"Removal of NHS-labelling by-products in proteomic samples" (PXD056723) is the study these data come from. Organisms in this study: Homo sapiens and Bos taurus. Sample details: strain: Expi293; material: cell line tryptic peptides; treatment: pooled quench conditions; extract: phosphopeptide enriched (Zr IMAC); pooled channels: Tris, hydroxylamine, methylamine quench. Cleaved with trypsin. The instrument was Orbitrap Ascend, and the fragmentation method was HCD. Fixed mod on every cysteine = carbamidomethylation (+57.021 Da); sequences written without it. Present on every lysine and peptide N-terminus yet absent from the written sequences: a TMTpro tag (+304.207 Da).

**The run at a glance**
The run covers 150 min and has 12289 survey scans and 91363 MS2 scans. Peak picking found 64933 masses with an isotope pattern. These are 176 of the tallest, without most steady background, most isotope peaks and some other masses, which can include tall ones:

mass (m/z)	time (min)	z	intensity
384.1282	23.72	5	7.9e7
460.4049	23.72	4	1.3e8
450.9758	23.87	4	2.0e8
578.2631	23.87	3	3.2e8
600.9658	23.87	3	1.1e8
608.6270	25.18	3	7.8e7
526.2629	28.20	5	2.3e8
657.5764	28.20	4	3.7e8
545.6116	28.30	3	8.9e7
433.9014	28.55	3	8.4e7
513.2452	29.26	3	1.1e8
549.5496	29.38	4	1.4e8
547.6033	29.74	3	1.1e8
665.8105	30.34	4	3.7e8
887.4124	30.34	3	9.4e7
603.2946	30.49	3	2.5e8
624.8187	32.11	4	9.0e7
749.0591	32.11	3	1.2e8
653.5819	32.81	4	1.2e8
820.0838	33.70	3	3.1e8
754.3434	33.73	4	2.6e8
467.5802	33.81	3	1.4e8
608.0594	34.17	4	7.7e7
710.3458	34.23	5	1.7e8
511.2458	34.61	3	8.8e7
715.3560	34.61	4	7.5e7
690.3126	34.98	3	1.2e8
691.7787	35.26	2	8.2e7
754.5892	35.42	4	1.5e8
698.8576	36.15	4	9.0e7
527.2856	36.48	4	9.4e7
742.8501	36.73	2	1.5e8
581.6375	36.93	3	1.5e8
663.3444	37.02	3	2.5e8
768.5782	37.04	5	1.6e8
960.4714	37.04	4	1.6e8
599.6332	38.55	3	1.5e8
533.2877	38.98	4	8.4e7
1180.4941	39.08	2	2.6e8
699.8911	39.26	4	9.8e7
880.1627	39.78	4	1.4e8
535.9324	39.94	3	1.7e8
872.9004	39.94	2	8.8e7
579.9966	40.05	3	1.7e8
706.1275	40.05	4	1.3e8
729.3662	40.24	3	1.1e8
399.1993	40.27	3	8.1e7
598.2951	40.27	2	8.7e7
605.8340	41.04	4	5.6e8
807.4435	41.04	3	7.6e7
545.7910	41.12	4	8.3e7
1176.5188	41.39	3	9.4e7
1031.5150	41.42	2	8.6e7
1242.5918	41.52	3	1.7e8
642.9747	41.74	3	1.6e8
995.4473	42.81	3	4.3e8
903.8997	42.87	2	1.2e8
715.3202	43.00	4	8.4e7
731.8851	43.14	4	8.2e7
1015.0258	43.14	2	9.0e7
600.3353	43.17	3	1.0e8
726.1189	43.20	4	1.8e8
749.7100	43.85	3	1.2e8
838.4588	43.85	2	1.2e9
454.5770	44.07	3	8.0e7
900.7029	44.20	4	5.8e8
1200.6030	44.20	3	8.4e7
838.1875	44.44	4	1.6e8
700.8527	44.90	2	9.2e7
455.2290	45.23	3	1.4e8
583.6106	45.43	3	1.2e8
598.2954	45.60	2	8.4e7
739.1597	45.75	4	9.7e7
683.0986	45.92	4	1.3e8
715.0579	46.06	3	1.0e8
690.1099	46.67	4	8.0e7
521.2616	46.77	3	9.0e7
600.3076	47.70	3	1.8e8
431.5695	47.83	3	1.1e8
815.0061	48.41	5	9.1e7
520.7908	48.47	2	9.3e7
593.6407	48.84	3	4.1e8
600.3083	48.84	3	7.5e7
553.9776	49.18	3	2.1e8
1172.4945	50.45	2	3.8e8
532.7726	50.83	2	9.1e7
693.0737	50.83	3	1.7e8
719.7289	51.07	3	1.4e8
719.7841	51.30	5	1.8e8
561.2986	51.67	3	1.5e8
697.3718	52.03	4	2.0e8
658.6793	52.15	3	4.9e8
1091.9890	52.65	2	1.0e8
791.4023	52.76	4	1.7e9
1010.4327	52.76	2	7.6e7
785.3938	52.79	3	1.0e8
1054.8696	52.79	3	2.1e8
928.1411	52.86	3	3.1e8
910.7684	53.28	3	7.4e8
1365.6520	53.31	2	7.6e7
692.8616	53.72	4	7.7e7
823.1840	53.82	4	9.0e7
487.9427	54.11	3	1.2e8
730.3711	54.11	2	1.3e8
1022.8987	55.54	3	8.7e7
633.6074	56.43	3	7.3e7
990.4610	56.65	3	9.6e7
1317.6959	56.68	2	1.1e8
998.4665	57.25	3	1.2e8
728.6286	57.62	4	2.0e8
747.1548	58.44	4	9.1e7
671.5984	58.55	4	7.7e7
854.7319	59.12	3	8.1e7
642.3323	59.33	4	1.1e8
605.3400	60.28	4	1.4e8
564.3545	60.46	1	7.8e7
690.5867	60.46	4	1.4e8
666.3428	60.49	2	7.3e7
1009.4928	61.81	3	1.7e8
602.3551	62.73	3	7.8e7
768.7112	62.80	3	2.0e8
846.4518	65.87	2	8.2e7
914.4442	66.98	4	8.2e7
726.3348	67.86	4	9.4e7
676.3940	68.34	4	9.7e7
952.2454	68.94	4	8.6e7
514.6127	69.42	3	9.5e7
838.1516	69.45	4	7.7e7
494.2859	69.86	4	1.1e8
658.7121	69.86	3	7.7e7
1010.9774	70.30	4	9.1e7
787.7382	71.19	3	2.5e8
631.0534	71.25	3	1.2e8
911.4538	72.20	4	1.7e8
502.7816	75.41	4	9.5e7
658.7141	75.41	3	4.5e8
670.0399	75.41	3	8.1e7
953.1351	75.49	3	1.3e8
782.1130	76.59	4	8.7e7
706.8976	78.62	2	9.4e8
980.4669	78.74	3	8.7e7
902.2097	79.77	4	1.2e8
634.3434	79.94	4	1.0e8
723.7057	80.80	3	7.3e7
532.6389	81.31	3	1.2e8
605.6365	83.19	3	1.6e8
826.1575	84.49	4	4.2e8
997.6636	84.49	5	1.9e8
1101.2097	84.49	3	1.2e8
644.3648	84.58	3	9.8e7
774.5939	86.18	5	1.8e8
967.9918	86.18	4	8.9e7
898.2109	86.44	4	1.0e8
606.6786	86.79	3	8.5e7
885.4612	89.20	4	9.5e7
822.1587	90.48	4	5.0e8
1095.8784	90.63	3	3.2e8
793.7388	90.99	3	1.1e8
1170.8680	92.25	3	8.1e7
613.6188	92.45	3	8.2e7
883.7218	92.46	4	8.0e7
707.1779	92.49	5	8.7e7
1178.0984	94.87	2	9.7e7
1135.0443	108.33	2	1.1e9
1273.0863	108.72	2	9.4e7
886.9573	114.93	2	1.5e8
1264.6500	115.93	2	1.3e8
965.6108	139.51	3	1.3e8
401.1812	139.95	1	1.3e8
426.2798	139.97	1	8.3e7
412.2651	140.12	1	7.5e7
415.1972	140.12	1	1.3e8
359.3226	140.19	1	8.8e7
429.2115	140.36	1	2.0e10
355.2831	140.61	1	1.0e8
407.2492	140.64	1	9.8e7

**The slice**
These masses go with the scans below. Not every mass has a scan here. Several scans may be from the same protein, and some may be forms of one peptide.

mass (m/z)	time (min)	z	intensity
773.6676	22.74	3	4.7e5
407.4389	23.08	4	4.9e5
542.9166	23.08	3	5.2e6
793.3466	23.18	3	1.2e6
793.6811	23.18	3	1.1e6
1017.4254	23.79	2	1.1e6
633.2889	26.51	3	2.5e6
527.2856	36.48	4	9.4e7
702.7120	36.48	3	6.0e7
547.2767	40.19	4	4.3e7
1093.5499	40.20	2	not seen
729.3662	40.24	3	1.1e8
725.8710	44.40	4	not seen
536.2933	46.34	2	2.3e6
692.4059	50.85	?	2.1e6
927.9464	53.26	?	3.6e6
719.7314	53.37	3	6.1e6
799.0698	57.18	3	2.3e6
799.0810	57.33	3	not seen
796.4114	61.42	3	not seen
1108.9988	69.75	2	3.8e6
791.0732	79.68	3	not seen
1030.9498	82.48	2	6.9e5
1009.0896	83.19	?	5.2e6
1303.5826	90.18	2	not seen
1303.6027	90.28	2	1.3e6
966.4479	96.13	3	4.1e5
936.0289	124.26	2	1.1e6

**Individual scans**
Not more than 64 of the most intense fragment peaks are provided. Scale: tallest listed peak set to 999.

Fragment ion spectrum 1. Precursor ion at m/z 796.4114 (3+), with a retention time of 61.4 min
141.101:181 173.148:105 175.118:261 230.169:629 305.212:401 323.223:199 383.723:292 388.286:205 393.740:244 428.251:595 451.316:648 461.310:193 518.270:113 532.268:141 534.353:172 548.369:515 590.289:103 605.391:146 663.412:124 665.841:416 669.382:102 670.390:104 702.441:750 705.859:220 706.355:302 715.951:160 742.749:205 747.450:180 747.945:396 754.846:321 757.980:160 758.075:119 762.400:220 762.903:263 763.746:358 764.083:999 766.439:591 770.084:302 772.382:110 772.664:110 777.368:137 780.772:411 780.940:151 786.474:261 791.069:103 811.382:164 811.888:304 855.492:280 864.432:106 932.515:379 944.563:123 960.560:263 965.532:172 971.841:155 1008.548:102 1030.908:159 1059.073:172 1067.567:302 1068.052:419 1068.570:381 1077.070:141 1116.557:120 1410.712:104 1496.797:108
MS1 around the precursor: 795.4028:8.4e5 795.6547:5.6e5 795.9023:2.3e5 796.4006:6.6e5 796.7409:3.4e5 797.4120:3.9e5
Potential peptides: {"RPLDS[Phospho]PEAEELPAM[Oxidation]K": 0.99}
Source protein: Transcription initiation factor TFIID subunit 3 (TAF3, Q5VWG9)
Fragment ions: intact tag (305.212) | y4++ (383.723) | b4++ (393.740) | b5-H3PO4++ (428.251) | y1 (451.316) | b1 (461.310) | y2-CH4SO (534.353) | b7++ (590.289) | y3-CH4SO (605.391) | y3 (669.382) | y4-CH4SO (702.441) | b10-H3PO4++ (705.859) | b10-H3PO4++ isotope (706.355) | b10++ (754.846) | b11-H3PO4++ (762.400) | b11-H3PO4++ isotope (762.903) | precursor-H3PO4+++ (763.746) | y4 (766.439) | b4 (786.474) | b11++ (811.382) | b11++ isotope (811.888) | b5-H3PO4 (855.492) | y6-CH4SO (944.563) | b10-H3PO4 (1410.712)

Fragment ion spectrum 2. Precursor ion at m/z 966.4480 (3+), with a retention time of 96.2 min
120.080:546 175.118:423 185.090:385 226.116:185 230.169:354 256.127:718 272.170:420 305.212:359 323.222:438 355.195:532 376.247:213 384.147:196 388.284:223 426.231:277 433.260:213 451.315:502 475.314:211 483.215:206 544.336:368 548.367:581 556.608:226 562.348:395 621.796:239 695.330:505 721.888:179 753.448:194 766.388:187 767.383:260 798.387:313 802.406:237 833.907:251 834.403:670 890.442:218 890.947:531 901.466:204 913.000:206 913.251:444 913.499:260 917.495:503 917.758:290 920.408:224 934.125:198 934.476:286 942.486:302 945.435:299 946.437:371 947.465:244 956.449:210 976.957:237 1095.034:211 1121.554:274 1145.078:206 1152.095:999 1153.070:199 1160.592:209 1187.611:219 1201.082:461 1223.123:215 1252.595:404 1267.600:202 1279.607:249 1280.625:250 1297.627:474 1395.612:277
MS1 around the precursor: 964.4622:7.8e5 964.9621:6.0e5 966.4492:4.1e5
Potential peptides: {"GLESTEAEMHIPSALEPSTSSS[Phospho]PR": 0.35, "GLESTEAEMHIPSALEPS[Phospho]TSSSPR": 0.25, "GLESTEAEMHIPSALEPSTS[Phospho]SSPR": 0.10, "GLESTEAEMHIPSALEPSTSS[Phospho]SPR": 0.10}
Source protein: SH2B adapter protein 3 (SH2B3, Q9UQQ2), if the peptide is right
Fragment ions, taking the likeliest candidate: y1 (175.118) | y2 (272.170) | intact tag (305.212) | b2 (475.314) | b10++ (695.330) | b8 (1121.554) | b9 (1252.595) | y13-H3PO4 (1297.627) | y13 (1395.612)

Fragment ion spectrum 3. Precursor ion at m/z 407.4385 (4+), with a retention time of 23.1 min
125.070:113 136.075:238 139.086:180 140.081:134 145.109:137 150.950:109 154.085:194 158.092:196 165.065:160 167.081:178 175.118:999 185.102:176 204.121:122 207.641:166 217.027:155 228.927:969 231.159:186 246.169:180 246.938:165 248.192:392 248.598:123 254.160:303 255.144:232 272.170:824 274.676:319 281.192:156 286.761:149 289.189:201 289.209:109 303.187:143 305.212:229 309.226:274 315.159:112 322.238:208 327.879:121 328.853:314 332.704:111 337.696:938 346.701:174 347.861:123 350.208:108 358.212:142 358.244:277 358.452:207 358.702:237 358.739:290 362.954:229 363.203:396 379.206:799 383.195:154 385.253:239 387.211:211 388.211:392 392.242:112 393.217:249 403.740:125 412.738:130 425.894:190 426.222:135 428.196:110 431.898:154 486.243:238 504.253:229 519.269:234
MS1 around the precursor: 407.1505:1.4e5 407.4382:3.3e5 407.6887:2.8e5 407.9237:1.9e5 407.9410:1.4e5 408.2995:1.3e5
Potential peptides: {"SRGS[Phospho]PRYS[Phospho]PR": 0.98}
Source protein: Serine/arginine-rich splicing factor 1 (SRSF1, Q07955)
Fragment ions: immonium Y (136.075) | y1-NH3 (158.092) | y1 (175.118) | y2-H2O (254.160) | y2-NH3 (255.144) | y2 (272.170) | b2++ (274.676) | b3++ (303.187) | intact tag (305.212) | b4-H3PO4++ (337.696) | y6-H3PO4++ (379.206) | b1 (392.242) | y6++ (428.196) | y4-H3PO4 (504.253)

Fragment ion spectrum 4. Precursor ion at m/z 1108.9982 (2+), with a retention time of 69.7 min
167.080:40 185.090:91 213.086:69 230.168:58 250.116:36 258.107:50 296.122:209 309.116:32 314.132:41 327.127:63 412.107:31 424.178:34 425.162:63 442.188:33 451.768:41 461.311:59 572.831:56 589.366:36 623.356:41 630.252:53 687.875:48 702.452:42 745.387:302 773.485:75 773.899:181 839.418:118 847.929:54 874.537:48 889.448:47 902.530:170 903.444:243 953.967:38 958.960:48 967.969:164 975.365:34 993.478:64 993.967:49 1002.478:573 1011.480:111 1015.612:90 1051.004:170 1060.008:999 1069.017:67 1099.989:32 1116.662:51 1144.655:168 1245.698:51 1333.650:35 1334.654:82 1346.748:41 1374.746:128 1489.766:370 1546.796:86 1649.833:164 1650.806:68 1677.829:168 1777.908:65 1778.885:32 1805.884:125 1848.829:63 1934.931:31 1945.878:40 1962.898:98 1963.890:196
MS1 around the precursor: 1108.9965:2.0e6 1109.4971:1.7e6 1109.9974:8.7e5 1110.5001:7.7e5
Potential peptides: {"RQLAELETEDGMQES[Phospho]P": 0.99}
Source protein: Myotubularin-related protein 9 (MTMR9, Q96QG7)
Fragment ions: y2-H3PO4 (185.090) | int QE (258.107) | y3-H3PO4 (314.132) | y3 (412.107) | y4-H3PO4 (442.188) | b1 (461.311) | b2 (589.366) | b8++ (623.356) | y6-H3PO4 (630.252) | b9++ (687.875) | b3 (702.452) | b10++ (745.387) | b4 (773.485) | b11++ (773.899) | b12++ (839.418) | a5 (874.537) | b5 (902.530) | b13++ (903.444) | b14-H2O++ (958.960) | b14++ (967.969) | y9-H3PO4 (975.365) | b15-H3PO4++ (1002.478) | b6 (1015.612) | precursor-H3PO4++ (1060.008) | precursor-H2O++ (1099.989) | a7 (1116.662) | b7 (1144.655) | b8 (1245.698) | a9 (1346.748) | b9 (1374.746) | b10 (1489.766) | b11 (1546.796) | a12 (1649.833) | b12 (1677.829) | b13 (1805.884) | b14 (1934.931)

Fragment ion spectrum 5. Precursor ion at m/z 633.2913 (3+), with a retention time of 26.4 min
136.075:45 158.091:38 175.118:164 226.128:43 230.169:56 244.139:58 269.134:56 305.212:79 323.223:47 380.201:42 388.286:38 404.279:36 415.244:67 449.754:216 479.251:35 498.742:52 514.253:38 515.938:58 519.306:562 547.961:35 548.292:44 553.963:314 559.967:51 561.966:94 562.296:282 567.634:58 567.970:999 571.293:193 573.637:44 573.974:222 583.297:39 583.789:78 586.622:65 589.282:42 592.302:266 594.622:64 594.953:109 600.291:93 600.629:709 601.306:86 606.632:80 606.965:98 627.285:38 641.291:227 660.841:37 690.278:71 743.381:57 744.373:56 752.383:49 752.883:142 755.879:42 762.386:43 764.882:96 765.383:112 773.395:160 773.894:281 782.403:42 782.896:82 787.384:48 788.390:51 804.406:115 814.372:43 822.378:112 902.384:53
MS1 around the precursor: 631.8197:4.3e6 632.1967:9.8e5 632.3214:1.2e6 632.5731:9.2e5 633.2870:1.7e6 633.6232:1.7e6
Potential peptides: {"VDGPRS[Phospho]PSYGRS[Phospho]R": 0.90, "VDGPRS[Phospho]PS[Phospho]YGRSR": 0.05}
Source protein: Serine/arginine-rich splicing factor 1 (SRSF1, Q07955)
Fragment ions, taking the likeliest candidate: immonium Y (136.075) | y1-NH3 (158.091) | y1 (175.118) | y2-H3PO4 (244.139) | intact tag (305.212) | b1 (404.279) | b5++ (415.244) | b6-H3PO4++ (449.754) | b6++ (498.742) | b2 (519.306) | precursor-H3PO4+++ (600.629) | precursor-H2O+++ (627.285) | y11-H3PO4++ (641.291) | y11++ (690.278) | y7-H3PO4 (804.406) | y7 (902.384)

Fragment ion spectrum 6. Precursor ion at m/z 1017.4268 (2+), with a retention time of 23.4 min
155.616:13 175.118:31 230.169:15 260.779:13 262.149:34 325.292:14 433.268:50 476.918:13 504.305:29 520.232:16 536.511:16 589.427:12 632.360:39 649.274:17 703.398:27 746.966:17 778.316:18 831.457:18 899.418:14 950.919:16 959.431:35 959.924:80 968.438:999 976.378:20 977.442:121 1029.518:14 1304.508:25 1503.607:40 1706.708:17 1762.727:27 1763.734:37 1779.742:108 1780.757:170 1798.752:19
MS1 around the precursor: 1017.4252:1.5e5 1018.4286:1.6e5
Potential peptides: {"QAQAQES[Phospho]EEEEESR": 0.99}
Source protein: DnaJ homolog subfamily C member 17 (DNAJC17, Q9NVM6)
Fragment ions: y1 (175.118) | y2 (262.149) | b1 (433.268) | b2 (504.305) | y4 (520.232) | b3 (632.360) | y5 (649.274) | b4 (703.398) | y6 (778.316) | b5 (831.457) | precursor-H3PO4++ (968.438) | y8-H3PO4 (976.378) | b7-H3PO4 (1029.518) | y11-H3PO4 (1304.508) | y13-H3PO4 (1503.607)

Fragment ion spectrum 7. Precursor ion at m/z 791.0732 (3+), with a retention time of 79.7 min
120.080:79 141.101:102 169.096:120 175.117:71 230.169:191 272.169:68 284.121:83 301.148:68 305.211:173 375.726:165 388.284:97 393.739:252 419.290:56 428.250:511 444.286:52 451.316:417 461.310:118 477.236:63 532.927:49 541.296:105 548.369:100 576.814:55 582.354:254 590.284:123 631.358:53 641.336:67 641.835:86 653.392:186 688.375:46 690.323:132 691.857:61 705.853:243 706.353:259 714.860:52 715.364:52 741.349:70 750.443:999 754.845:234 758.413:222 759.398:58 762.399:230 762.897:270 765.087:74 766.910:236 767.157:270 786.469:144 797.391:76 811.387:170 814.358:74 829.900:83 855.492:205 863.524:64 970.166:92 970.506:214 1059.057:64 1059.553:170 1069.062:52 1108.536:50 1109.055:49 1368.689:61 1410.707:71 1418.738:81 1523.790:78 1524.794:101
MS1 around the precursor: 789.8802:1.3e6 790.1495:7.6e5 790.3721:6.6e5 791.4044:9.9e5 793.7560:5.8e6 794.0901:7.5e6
Compared with scan 1, this peptide measures about 16.01 Da lighter. Recurring here: scan 1's b1, b4, b4++, b7++, b10++, b11++ and y1. Shifted by that mass, divided by the ion's charge: scan 1's y4++ to 375.726.
Potential peptides: {"RPLDS[Phospho]PEAEELPAMK": 0.99}
Source protein: Transcription initiation factor TFIID subunit 3 (TAF3, Q5VWG9)
Fragment ions: int PA-CO (141.101) | int PA (169.096) | intact tag (305.211) | y4++ (375.726) | b4++ (393.739) | b5-H3PO4++ (428.250) | y1 (451.316) | b1 (461.310) | b5++ (477.236) | b7-H3PO4++ (541.296) | b8-H3PO4++ (576.814) | y2 (582.354) | b7++ (590.284) | b9-H3PO4++ (641.336) | b9-H3PO4++ isotope (641.835) | y3 (653.392) | b9++ (690.323) | b10-H3PO4++ (705.853) | b10-H3PO4++ isotope (706.353) | y4 (750.443) | b10++ (754.845) | precursor-H3PO4+++ (758.413) | b11-H3PO4++ (762.399) | b11-H3PO4++ isotope (762.897) | b4 (786.469) | b11++ (811.387) | b5-H3PO4 (855.492) | y5 (863.524) | b10-H3PO4 (1410.707) | y10 (1418.738) | b11-H3PO4 (1523.790) | b11-H3PO4 isotope (1524.794)

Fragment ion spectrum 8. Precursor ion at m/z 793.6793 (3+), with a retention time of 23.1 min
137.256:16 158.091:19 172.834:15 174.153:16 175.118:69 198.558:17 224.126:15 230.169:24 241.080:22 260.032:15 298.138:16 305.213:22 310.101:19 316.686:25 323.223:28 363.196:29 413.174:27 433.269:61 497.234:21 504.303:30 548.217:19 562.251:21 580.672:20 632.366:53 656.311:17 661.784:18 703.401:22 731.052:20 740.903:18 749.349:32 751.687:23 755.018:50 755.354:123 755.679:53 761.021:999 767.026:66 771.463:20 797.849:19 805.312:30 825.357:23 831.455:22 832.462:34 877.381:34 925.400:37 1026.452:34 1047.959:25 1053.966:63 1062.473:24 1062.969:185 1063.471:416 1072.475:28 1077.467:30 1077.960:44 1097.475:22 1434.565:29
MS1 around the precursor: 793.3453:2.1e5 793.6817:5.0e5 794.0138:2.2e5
Potential peptides: {"QAQAQES[Phospho]EEEEESRSTR at M+1": 0.60, "QAQAQESEEEEES[Phospho]RSTR at M+1": 0.25}
Source protein: DnaJ homolog subfamily C member 17 (DNAJC17, Q9NVM6)
Fragment ions, taking the likeliest candidate: y1-NH3 (158.091) | y1 (175.118) | intact tag (305.213) | y3 (363.196) | b1 (433.269) | y8++ (497.234) | b2 (504.303) | b3 (632.366) | b4 (703.401) | b5 (831.455) | b5 isotope (832.462)

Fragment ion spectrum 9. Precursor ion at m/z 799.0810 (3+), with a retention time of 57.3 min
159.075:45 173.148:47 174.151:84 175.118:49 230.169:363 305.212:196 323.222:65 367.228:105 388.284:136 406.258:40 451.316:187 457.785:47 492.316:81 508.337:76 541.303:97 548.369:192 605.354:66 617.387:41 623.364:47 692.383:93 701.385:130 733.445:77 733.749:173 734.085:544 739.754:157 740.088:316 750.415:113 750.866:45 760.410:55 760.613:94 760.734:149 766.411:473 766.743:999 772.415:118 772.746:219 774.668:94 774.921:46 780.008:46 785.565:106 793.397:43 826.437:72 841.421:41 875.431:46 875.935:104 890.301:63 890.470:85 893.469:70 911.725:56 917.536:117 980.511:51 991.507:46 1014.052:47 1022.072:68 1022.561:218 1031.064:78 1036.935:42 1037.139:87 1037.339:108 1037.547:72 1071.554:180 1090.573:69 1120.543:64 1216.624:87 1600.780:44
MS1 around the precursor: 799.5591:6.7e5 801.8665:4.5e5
Potential peptides: {"TAQSPAMVGS[Phospho]PIRS[Phospho]PK": 0.90}
Source protein: Transcription initiation factor TFIID subunit 3 (TAF3, Q5VWG9)
Fragment ions: intact tag (305.212) | b1 (406.258) | y1 (451.316) | y6-H3PO4++ (492.316) | y6++ (541.303) | y2 (548.369) | b3 (605.354) | y3-H3PO4 (617.387) | b4 (692.383) | precursor-H3PO4+++ (766.411) | precursor-H3PO4+++ isotope (766.743) | b5-NH3 (772.415) | precursor-NH3+++ (793.397) | b14-H3PO4++ (875.431) | b7 (991.507) | b8 (1090.573) | b10-H3PO4 (1216.624)

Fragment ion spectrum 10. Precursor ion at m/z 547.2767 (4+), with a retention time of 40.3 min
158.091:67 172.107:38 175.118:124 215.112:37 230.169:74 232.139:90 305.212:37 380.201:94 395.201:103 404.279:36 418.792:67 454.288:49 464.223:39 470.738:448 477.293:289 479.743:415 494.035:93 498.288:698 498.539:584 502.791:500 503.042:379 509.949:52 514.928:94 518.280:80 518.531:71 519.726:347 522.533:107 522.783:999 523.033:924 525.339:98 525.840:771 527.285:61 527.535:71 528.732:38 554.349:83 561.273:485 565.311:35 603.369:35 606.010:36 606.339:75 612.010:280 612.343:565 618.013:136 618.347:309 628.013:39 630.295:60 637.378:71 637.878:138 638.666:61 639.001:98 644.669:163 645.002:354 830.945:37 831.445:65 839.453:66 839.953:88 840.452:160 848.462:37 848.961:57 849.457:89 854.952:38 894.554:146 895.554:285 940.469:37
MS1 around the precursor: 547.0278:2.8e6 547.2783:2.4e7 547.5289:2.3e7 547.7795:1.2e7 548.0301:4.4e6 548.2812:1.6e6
Potential peptides: {"VKVDGPRS[Phospho]PS[Phospho]YGR": 0.99}
Source protein: Serine/arginine-rich splicing factor 1 (SRSF1, Q07955)
Fragment ions: y1-NH3 (158.091) | y1 (175.118) | y2-NH3 (215.112) | y2 (232.139) | intact tag (305.212) | y3 (395.201) | b1 (404.279) | b2++ (418.792) | b7+++ (454.288) | y4-H3PO4 (464.223) | b8+++ (509.949) | y9-H3PO4++ (519.726) | precursor-H3PO4++++ (522.783) | precursor-H3PO4++++ isotope (523.033) | b4++ (525.840) | b5++ (554.349) | y5-H3PO4 (561.273)

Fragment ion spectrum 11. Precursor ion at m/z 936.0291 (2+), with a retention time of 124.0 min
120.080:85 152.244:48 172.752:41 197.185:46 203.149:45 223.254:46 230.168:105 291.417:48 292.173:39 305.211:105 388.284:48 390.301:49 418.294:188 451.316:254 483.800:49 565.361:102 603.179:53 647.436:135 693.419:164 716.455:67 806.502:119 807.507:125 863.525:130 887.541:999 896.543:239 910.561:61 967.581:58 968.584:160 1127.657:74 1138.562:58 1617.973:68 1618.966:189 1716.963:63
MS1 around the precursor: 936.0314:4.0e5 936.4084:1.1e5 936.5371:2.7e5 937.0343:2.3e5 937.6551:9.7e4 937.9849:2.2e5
Potential peptides: {"LFQLGPPS[Phospho]PVK": 0.99}
Source protein: Securin (PTTG1, O95997) (or a close relative)
Fragment ions: immonium F (120.080) | intact tag (305.211) | a1 (390.301) | b1 (418.294) | y1 (451.316) | b2 (565.361) | y3 (647.436) | b3 (693.419) | y4-H3PO4 (716.455) | b4 (806.502) | b5 (863.525) | y6-H3PO4 (910.561) | y7-H3PO4 (967.581)

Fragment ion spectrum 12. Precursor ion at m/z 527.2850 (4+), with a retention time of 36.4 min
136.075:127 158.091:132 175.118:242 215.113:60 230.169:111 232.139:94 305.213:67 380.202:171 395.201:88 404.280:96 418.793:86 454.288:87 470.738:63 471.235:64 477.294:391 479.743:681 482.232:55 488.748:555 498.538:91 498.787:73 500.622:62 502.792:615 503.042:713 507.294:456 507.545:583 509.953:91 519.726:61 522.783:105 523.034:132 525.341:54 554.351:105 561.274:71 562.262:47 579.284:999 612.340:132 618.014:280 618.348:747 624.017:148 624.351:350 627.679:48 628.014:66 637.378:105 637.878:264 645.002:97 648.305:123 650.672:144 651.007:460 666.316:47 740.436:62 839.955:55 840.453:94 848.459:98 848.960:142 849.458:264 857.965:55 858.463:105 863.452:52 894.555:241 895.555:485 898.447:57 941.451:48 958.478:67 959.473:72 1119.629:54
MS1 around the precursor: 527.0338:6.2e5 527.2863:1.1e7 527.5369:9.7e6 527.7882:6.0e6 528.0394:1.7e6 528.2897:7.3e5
Against scan 10, the neutral mass is about 79.97 Da lighter. The peaks in common include scan 10's b1, b2++, b5++, b7+++, b8+++, y1, y2 and y3.
Potential peptides: {"VKVDGPRS[Phospho]PSYGR": 0.99}
Source protein: Serine/arginine-rich splicing factor 1 (SRSF1, Q07955)
Fragment ions: immonium Y (136.075) | y1-NH3 (158.091) | y1 (175.118) | y2-NH3 (215.113) | y2 (232.139) | intact tag (305.213) | y3 (395.201) | b1 (404.280) | b2++ (418.793) | b7+++ (454.288) | y9-H3PO4++ (479.743) | y4 (482.232) | precursor-H3PO4++++ (502.792) | precursor-H3PO4++++ isotope (503.042) | b8+++ (509.953) | y9-H2O++ (519.726) | precursor-H2O++++ (522.783) | precursor-NH3++++ (523.034) | b5++ (554.351) | y5-H2O (561.274) | y5-NH3 (562.262) | y5 (579.284) | y6-H3PO4 (648.305) | y9-H3PO4 (958.478) | y9-H3PO4 isotope (959.473)

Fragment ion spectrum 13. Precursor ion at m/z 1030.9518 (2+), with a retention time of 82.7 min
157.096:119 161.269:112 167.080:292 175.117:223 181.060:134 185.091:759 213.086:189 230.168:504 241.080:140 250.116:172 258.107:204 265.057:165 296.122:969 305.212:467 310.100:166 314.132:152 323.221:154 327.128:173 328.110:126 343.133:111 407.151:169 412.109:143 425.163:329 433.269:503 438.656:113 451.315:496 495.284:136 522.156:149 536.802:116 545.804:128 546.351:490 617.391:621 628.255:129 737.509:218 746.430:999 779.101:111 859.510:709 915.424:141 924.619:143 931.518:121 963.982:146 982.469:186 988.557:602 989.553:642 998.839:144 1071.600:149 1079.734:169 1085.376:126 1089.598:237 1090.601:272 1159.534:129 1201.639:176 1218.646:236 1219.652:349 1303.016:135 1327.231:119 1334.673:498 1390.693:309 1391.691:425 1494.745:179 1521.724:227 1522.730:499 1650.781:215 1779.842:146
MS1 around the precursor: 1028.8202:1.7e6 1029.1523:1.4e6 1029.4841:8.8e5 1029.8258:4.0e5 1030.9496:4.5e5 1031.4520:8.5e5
Relative to scan 4, this peptide measures about 156.09 Da lighter. Shared peaks include that scan's y3. Shifted by that mass: that scan's b2 to 433.269 (b1 here), b3 to 546.351 (b2 here), b4 to 617.391 (b3 here), b5 to 746.430 (b4 here), b6 to 859.510 (b5 here).
Potential peptides: {"QLAELETEDGMQES[Phospho]P": 0.99}
Source protein: Myotubularin-related protein 9 (MTMR9, Q96QG7)
Fragment ions: y2-H3PO4 (185.091) | y2-H2O (265.057) | intact tag (305.212) | y3-H3PO4 (314.132) | y3 (412.109) | b1 (433.269) | y4-H2O (522.156) | b2 (546.351) | b3 (617.391) | b4 (746.430) | b5 (859.510) | b6 (988.557) | b6 isotope (989.553) | b7-H2O (1071.600) | b7 (1089.598) | b7 isotope (1090.601) | b8 (1218.646) | b8 isotope (1219.652) | b10 (1390.693) | b10 isotope (1391.691) | b11 (1521.724)

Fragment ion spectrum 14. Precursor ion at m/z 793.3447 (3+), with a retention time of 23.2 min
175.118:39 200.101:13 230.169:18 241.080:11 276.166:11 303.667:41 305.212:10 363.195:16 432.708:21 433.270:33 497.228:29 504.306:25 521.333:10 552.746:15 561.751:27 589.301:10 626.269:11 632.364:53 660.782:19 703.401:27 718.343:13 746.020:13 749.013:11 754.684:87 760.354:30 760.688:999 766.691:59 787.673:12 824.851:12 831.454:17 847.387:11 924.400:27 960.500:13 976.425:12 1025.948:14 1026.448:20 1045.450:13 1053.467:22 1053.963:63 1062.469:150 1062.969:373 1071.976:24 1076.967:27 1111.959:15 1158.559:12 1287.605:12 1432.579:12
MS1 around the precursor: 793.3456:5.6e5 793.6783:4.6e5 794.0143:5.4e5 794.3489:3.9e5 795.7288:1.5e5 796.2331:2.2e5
Compared with scan 6, this peptide measures about 344.17 Da heavier. Shared peaks include that scan's b1, b2, b3, b4, b5 and y1.
Potential peptides: {"QAQAQES[Phospho]EEEEESRSTR": 0.99}
Source protein: DnaJ homolog subfamily C member 17 (DNAJC17, Q9NVM6)
Fragment ions: y1 (175.118) | int AQ (200.101) | y2 (276.166) | y5++ (303.667) | intact tag (305.212) | y3 (363.195) | y7++ (432.708) | b1 (433.270) | y8++ (497.228) | b2 (504.306) | y9-H2O++ (552.746) | y9++ (561.751) | y5-NH3 (589.301) | y10++ (626.269) | b3 (632.364) | y11-H3PO4++ (660.782) | b4 (703.401) | y6-NH3 (718.343) | precursor-H3PO4+++ (760.688) | precursor-NH3+++ (787.673) | y14-H3PO4++ (824.851) | b5 (831.454) | y7-NH3 (847.387) | y16-H3PO4++ (924.400) | b6 (960.500) | y8-NH3 (976.425) | b16-H3PO4++ (1053.467) | b8-H3PO4 (1158.559) | b9-H3PO4 (1287.605)

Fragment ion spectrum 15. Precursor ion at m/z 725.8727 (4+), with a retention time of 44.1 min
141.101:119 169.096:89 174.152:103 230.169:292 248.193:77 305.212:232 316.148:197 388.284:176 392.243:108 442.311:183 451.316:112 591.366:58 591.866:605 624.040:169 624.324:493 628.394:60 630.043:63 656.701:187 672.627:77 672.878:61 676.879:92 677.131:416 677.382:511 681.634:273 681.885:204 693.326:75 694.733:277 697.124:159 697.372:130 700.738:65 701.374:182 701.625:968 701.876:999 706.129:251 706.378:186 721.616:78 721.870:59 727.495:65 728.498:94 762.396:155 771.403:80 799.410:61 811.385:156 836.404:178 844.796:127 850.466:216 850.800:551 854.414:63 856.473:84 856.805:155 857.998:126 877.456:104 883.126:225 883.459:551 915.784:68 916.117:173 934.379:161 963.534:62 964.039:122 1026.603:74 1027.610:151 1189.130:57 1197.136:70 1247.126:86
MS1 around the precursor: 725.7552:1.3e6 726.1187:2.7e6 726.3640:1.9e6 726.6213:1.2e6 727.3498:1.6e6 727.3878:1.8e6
Potential peptides: unidentified

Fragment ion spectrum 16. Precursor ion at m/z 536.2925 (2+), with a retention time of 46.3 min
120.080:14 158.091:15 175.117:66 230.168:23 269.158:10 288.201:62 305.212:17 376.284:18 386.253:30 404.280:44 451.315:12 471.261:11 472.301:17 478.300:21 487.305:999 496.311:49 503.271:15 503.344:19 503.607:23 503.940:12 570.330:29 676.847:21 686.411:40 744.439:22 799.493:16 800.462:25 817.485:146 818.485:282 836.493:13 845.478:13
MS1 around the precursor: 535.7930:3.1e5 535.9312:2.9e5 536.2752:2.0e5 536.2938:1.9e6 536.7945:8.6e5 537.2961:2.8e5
Potential peptides: {"VVGGS[Phospho]LR": 0.95}
Source protein: Tyrosine-protein phosphatase non-receptor type 1 (PTPN1, P18031)
Fragment ions: y1-NH3 (158.091) | y1 (175.117) | y2 (288.201) | intact tag (305.212) | a1 (376.284) | b1 (404.280) | y5-H3PO4 (471.261) | precursor-H3PO4++ (487.305) | b2 (503.344) | y6-H3PO4 (570.330) | b5-H3PO4 (686.411) | b6-H3PO4 (799.493)

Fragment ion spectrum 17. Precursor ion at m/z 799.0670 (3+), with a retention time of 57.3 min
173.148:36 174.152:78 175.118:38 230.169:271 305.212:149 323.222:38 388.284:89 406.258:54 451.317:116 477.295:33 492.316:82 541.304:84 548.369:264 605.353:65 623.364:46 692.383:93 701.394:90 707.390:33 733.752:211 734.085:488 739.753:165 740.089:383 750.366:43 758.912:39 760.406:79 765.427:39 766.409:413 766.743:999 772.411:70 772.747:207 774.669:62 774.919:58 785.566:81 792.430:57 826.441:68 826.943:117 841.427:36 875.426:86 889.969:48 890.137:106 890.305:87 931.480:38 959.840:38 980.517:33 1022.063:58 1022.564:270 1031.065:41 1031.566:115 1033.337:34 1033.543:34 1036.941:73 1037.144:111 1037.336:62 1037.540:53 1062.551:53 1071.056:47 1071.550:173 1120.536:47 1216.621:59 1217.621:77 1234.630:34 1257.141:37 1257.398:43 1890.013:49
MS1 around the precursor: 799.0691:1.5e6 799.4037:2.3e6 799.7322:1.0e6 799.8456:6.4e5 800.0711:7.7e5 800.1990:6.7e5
Same precursor as scan 9 and at about the same time. Recurring here: that scan's b1, b3, b4, y1, y2 and y6++.
Potential peptides: {"TAQSPAMVGS[Phospho]PIRS[Phospho]PK": 0.80, "TAQS[Phospho]PAMVGSPIRS[Phospho]PK": 0.05}
Source protein: Transcription initiation factor TFIID subunit 3 (TAF3, Q5VWG9)
Fragment ions, taking the likeliest candidate: intact tag (305.212) | b1 (406.258) | y1 (451.317) | b2 (477.295) | y6-H3PO4++ (492.316) | y6++ (541.304) | y2 (548.369) | b3 (605.353) | b4 (692.383) | precursor-H3PO4+++ (766.409) | precursor-H3PO4+++ isotope (766.743) | b5-NH3 (772.411) | b14-H3PO4++ (875.426) | b10-H3PO4 (1216.621) | b10-H3PO4 isotope (1217.621)

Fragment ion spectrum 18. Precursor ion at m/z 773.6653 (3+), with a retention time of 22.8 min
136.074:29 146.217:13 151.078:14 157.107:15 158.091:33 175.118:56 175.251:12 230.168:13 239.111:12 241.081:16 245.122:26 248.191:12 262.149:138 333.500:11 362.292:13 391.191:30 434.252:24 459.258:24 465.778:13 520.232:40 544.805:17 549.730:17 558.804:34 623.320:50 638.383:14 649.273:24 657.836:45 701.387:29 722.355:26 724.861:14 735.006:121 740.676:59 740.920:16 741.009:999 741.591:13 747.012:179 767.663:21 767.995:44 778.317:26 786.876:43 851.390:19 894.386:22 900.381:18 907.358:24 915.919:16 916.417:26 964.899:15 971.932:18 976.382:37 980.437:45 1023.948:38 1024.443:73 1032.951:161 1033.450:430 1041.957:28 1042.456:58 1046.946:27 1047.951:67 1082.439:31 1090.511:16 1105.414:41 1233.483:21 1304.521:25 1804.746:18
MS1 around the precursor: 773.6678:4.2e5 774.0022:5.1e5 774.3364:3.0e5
Relative to scan 6, the neutral mass is about 285.14 Da heavier. Shared peaks include that scan's y1, y2, y4, y5 and y6.
Potential peptides: {"ERQAQAQES[Phospho]EEEEESR": 0.99}
Source protein: DnaJ homolog subfamily C member 17 (DNAJC17, Q9NVM6)
Fragment ions: y1-H2O (157.107) | y1-NH3 (158.091) | y1 (175.118) | y2-NH3 (245.122) | y2 (262.149) | y3 (391.191) | b1 (434.252) | b5++ (459.258) | y4 (520.232) | b7++ (558.804) | b8++ (623.320) | y5 (649.273) | b9-H3PO4++ (657.836) | b3-NH3 (701.387) | b10-H3PO4++ (722.355) | precursor-H3PO4+++ (741.009) | precursor-H2O+++ (767.663) | precursor-NH3+++ (767.995) | y6 (778.317) | b11-H3PO4++ (786.876) | b12-H3PO4++ (851.390) | y15-H3PO4++ (894.386) | b12++ (900.381) | y7 (907.358) | b13-H3PO4++ (915.919) | b13-H3PO4++ isotope (916.417) | b13++ (964.899) | y8-H3PO4 (976.382) | b14-H3PO4++ (980.437) | b15-H3PO4++ (1023.948) | b15-H3PO4++ isotope (1024.443) | y9-H3PO4 (1105.414) | y10-H3PO4 (1233.483) | y11-H3PO4 (1304.521)

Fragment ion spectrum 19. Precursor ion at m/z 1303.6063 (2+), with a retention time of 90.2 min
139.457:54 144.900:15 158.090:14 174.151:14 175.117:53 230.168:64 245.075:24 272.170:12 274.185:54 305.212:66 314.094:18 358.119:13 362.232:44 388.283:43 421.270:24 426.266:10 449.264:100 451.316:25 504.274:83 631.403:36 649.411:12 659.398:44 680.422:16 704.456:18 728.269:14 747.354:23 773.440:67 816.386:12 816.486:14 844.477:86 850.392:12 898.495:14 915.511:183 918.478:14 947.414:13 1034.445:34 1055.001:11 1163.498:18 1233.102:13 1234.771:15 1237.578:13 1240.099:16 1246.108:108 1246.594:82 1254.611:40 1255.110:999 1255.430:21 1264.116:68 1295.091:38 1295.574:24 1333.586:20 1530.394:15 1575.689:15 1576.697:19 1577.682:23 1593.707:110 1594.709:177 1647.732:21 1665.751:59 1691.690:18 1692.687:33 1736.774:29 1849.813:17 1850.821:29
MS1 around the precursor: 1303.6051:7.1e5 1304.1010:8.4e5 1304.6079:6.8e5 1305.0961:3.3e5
Potential peptides: {"GSPLNAAPYGIESMS[Phospho]QDTEVR": 0.95, "GSPLNAAPYGIES[Phospho]MSQDTEVR": 0.05}
Source protein: Tyrosine-protein phosphatase non-receptor type 1 (PTPN1, P18031)
Fragment ions, taking the likeliest candidate: y1-NH3 (158.090) | y1 (175.117) | y2 (274.185) | intact tag (305.212) | b1 (362.232) | a2 (421.270) | b2 (449.264) | y4 (504.274) | a4 (631.403) | b4 (659.398) | y6 (747.354) | b5 (773.440) | a6 (816.486) | b6 (844.477) | b7-NH3 (898.495) | b7 (915.511) | y8-H3PO4 (947.414) | y9-H3PO4 (1034.445) | y10-H3PO4 (1163.498) | precursor-H3PO4++ (1254.611) | precursor-NH3++ (1295.091) | y12-H3PO4 (1333.586) | y14-H3PO4 (1593.707) | y14-H3PO4 isotope (1594.709) | y14 (1691.690) | y14 isotope (1692.687) | y17-H3PO4 (1849.813) | y17-H3PO4 isotope (1850.821)

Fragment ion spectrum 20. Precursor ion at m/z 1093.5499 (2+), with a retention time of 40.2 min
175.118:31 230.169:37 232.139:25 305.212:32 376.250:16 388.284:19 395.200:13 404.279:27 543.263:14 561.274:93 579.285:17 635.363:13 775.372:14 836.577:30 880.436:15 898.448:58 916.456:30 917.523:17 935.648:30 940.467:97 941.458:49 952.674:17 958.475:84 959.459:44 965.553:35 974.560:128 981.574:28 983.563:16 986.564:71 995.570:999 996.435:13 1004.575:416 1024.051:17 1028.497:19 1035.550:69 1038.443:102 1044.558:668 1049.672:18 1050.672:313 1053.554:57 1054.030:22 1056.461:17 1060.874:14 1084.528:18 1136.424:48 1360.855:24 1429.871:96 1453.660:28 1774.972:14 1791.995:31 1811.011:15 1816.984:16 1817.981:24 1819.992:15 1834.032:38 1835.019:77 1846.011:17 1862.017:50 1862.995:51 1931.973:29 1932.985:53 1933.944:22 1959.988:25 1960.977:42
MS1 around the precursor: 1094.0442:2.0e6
The same neutral mass as scan 10, at another charge and at about the same time. Recurring here: that scan's b1, y1, y2 and y3.
Potential peptides: {"VKVDGPRS[Phospho]PS[Phospho]YGR": 0.99}
Source protein: Serine/arginine-rich splicing factor 1 (SRSF1, Q07955)
Fragment ions: y1 (175.118) | y2 (232.139) | intact tag (305.212) | y3 (395.200) | b1 (404.279) | y5-H3PO4 (561.274) | b2 (836.577) | b3 (935.648) | y9-H3PO4 (1038.443) | precursor-H3PO4++ (1044.558) | b4 (1050.672) | precursor-H2O++ (1084.528) | y9 (1136.424) | b7 (1360.855) | b8-H3PO4 (1429.871)

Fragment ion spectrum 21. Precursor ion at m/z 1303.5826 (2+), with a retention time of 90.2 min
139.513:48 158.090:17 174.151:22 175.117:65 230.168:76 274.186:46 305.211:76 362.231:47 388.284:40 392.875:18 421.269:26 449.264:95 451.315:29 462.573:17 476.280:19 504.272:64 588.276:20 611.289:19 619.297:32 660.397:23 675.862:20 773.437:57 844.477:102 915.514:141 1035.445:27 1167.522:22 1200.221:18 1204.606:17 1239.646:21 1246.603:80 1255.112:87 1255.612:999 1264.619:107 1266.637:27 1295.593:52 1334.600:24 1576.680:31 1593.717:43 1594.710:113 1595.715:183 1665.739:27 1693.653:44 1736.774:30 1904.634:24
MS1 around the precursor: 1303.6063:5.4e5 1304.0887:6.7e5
Same precursor as scan 19 and at about the same time. A modification may sit on another residue here, which would move the fragments between the two sites. The peaks in common include that scan's b1, b2, b5, b6, b7, y1, y2 and y4.
Potential peptides: {"GSPLNAAPYGIES[Phospho]MSQDTEVR": 0.50, "GSPLNAAPYGIESMS[Phospho]QDTEVR": 0.35}
Source protein: Tyrosine-protein phosphatase non-receptor type 1 (PTPN1, P18031)
Fragment ions, taking the likeliest candidate: y1-NH3 (158.090) | y1 (175.117) | y2 (274.186) | intact tag (305.211) | b1 (362.231) | a2 (421.269) | b2 (449.264) | y4 (504.272) | y5 (619.297) | b5 (773.437) | b6 (844.477) | b7 (915.514) | y14-H3PO4 (1593.717)

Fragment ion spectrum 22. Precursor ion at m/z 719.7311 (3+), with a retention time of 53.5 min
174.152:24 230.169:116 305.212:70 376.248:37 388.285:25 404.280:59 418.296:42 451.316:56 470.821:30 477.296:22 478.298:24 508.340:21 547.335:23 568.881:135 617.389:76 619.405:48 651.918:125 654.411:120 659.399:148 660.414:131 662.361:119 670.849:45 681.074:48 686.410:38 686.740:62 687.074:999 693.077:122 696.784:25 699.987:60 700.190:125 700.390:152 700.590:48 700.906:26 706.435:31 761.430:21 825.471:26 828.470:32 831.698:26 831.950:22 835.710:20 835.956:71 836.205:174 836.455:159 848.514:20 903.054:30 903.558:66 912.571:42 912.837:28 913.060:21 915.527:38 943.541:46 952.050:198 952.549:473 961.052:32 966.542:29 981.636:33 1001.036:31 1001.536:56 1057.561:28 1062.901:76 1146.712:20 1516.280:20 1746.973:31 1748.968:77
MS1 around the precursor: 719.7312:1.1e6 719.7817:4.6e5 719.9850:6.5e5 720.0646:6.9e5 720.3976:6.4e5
Potential peptides: {"VVGGS[Phospho]LRGAQAASPAK": 0.99}
Source protein: Tyrosine-protein phosphatase non-receptor type 1 (PTPN1, P18031)
Fragment ions: intact tag (305.212) | b1 (404.280) | y1 (451.316) | b7-H3PO4++ (478.298) | b4 (617.389) | y3 (619.405) | b5-H3PO4 (686.410) | precursor-H3PO4+++ (687.074) | y4 (706.435) | y15-H3PO4++ (828.470) | y6 (848.514)

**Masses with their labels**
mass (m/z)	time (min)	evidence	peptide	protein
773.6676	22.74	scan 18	ERQAQAQES[Phospho]EEEEESR	DNAJC17
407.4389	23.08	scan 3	SRGS[Phospho]PRYS[Phospho]PR	SRSF1
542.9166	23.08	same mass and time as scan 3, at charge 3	SRGS[Phospho]PRYS[Phospho]PR	SRSF1
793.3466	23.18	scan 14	QAQAQES[Phospho]EEEEESRSTR	DNAJC17
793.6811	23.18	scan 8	QAQAQES[Phospho]EEEEESRSTR at M+1 (site uncertain)	DNAJC17
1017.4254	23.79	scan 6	QAQAQES[Phospho]EEEEESR	DNAJC17
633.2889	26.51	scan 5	VDGPRS[Phospho]PSYGRS[Phospho]R (site uncertain)	SRSF1
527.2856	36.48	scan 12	VKVDGPRS[Phospho]PSYGR	SRSF1
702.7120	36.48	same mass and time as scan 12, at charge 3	VKVDGPRS[Phospho]PSYGR	SRSF1
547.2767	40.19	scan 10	VKVDGPRS[Phospho]PS[Phospho]YGR	SRSF1
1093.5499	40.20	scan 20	VKVDGPRS[Phospho]PS[Phospho]YGR	SRSF1
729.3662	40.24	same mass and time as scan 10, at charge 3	VKVDGPRS[Phospho]PS[Phospho]YGR	SRSF1
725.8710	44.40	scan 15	unassigned	-
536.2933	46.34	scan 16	VVGGS[Phospho]LR	PTPN1
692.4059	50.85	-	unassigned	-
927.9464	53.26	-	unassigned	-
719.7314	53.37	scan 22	VVGGS[Phospho]LRGAQAASPAK	PTPN1
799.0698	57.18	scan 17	TAQSPAMVGS[Phospho]PIRS[Phospho]PK (site uncertain)	TAF3
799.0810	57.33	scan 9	TAQSPAMVGS[Phospho]PIRS[Phospho]PK	TAF3
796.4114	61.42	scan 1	RPLDS[Phospho]PEAEELPAM[Oxidation]K	TAF3
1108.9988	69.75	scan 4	RQLAELETEDGMQES[Phospho]P	MTMR9
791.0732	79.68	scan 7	RPLDS[Phospho]PEAEELPAMK	TAF3
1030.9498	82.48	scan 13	QLAELETEDGMQES[Phospho]P	MTMR9
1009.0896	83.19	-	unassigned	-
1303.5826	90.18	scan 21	GSPLNAAPYGIES[Phospho]MSQDTEVR (site uncertain)	PTPN1
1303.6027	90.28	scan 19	GSPLNAAPYGIESMS[Phospho]QDTEVR (site uncertain)	PTPN1
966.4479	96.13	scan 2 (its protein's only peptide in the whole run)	GLESTEAEMHIPSALEPSTSSS[Phospho]PR (only a guess)	SH2B3, if the peptide is right (rests on one peptide)
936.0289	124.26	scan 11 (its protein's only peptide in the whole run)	LFQLGPPS[Phospho]PVK	PTTG1 (or a close relative) (rests on one peptide)

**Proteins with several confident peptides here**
- Scans 1, 7, 9 and 17: 2 peptides of Transcription initiation factor TFIID subunit 3 (TAF3, Q5VWG9). These scans cover residues 179-193 and 288-303 of its 929 residues.
- Scans 3, 5, 10, 12 and 20: 3 peptides of Serine/arginine-rich splicing factor 1 (SRSF1, Q07955). These scans cover residues 192-206 and 231-240 of its 248 residues.
- Scans 4 and 13: 2 peptides of Myotubularin-related protein 9 (MTMR9, Q96QG7). These scans cover residues 534-549 of its 549 residues.
- Scans 6, 8, 14 and 18: 3 peptides of DnaJ homolog subfamily C member 17 (DNAJC17, Q9NVM6). These scans cover residues 104-122 of its 304 residues.
- Scans 16, 19, 21 and 22: 3 peptides of Tyrosine-protein phosphatase non-receptor type 1 (PTPN1, P18031). These scans cover residues 351-371 and 374-389 of its 435 residues.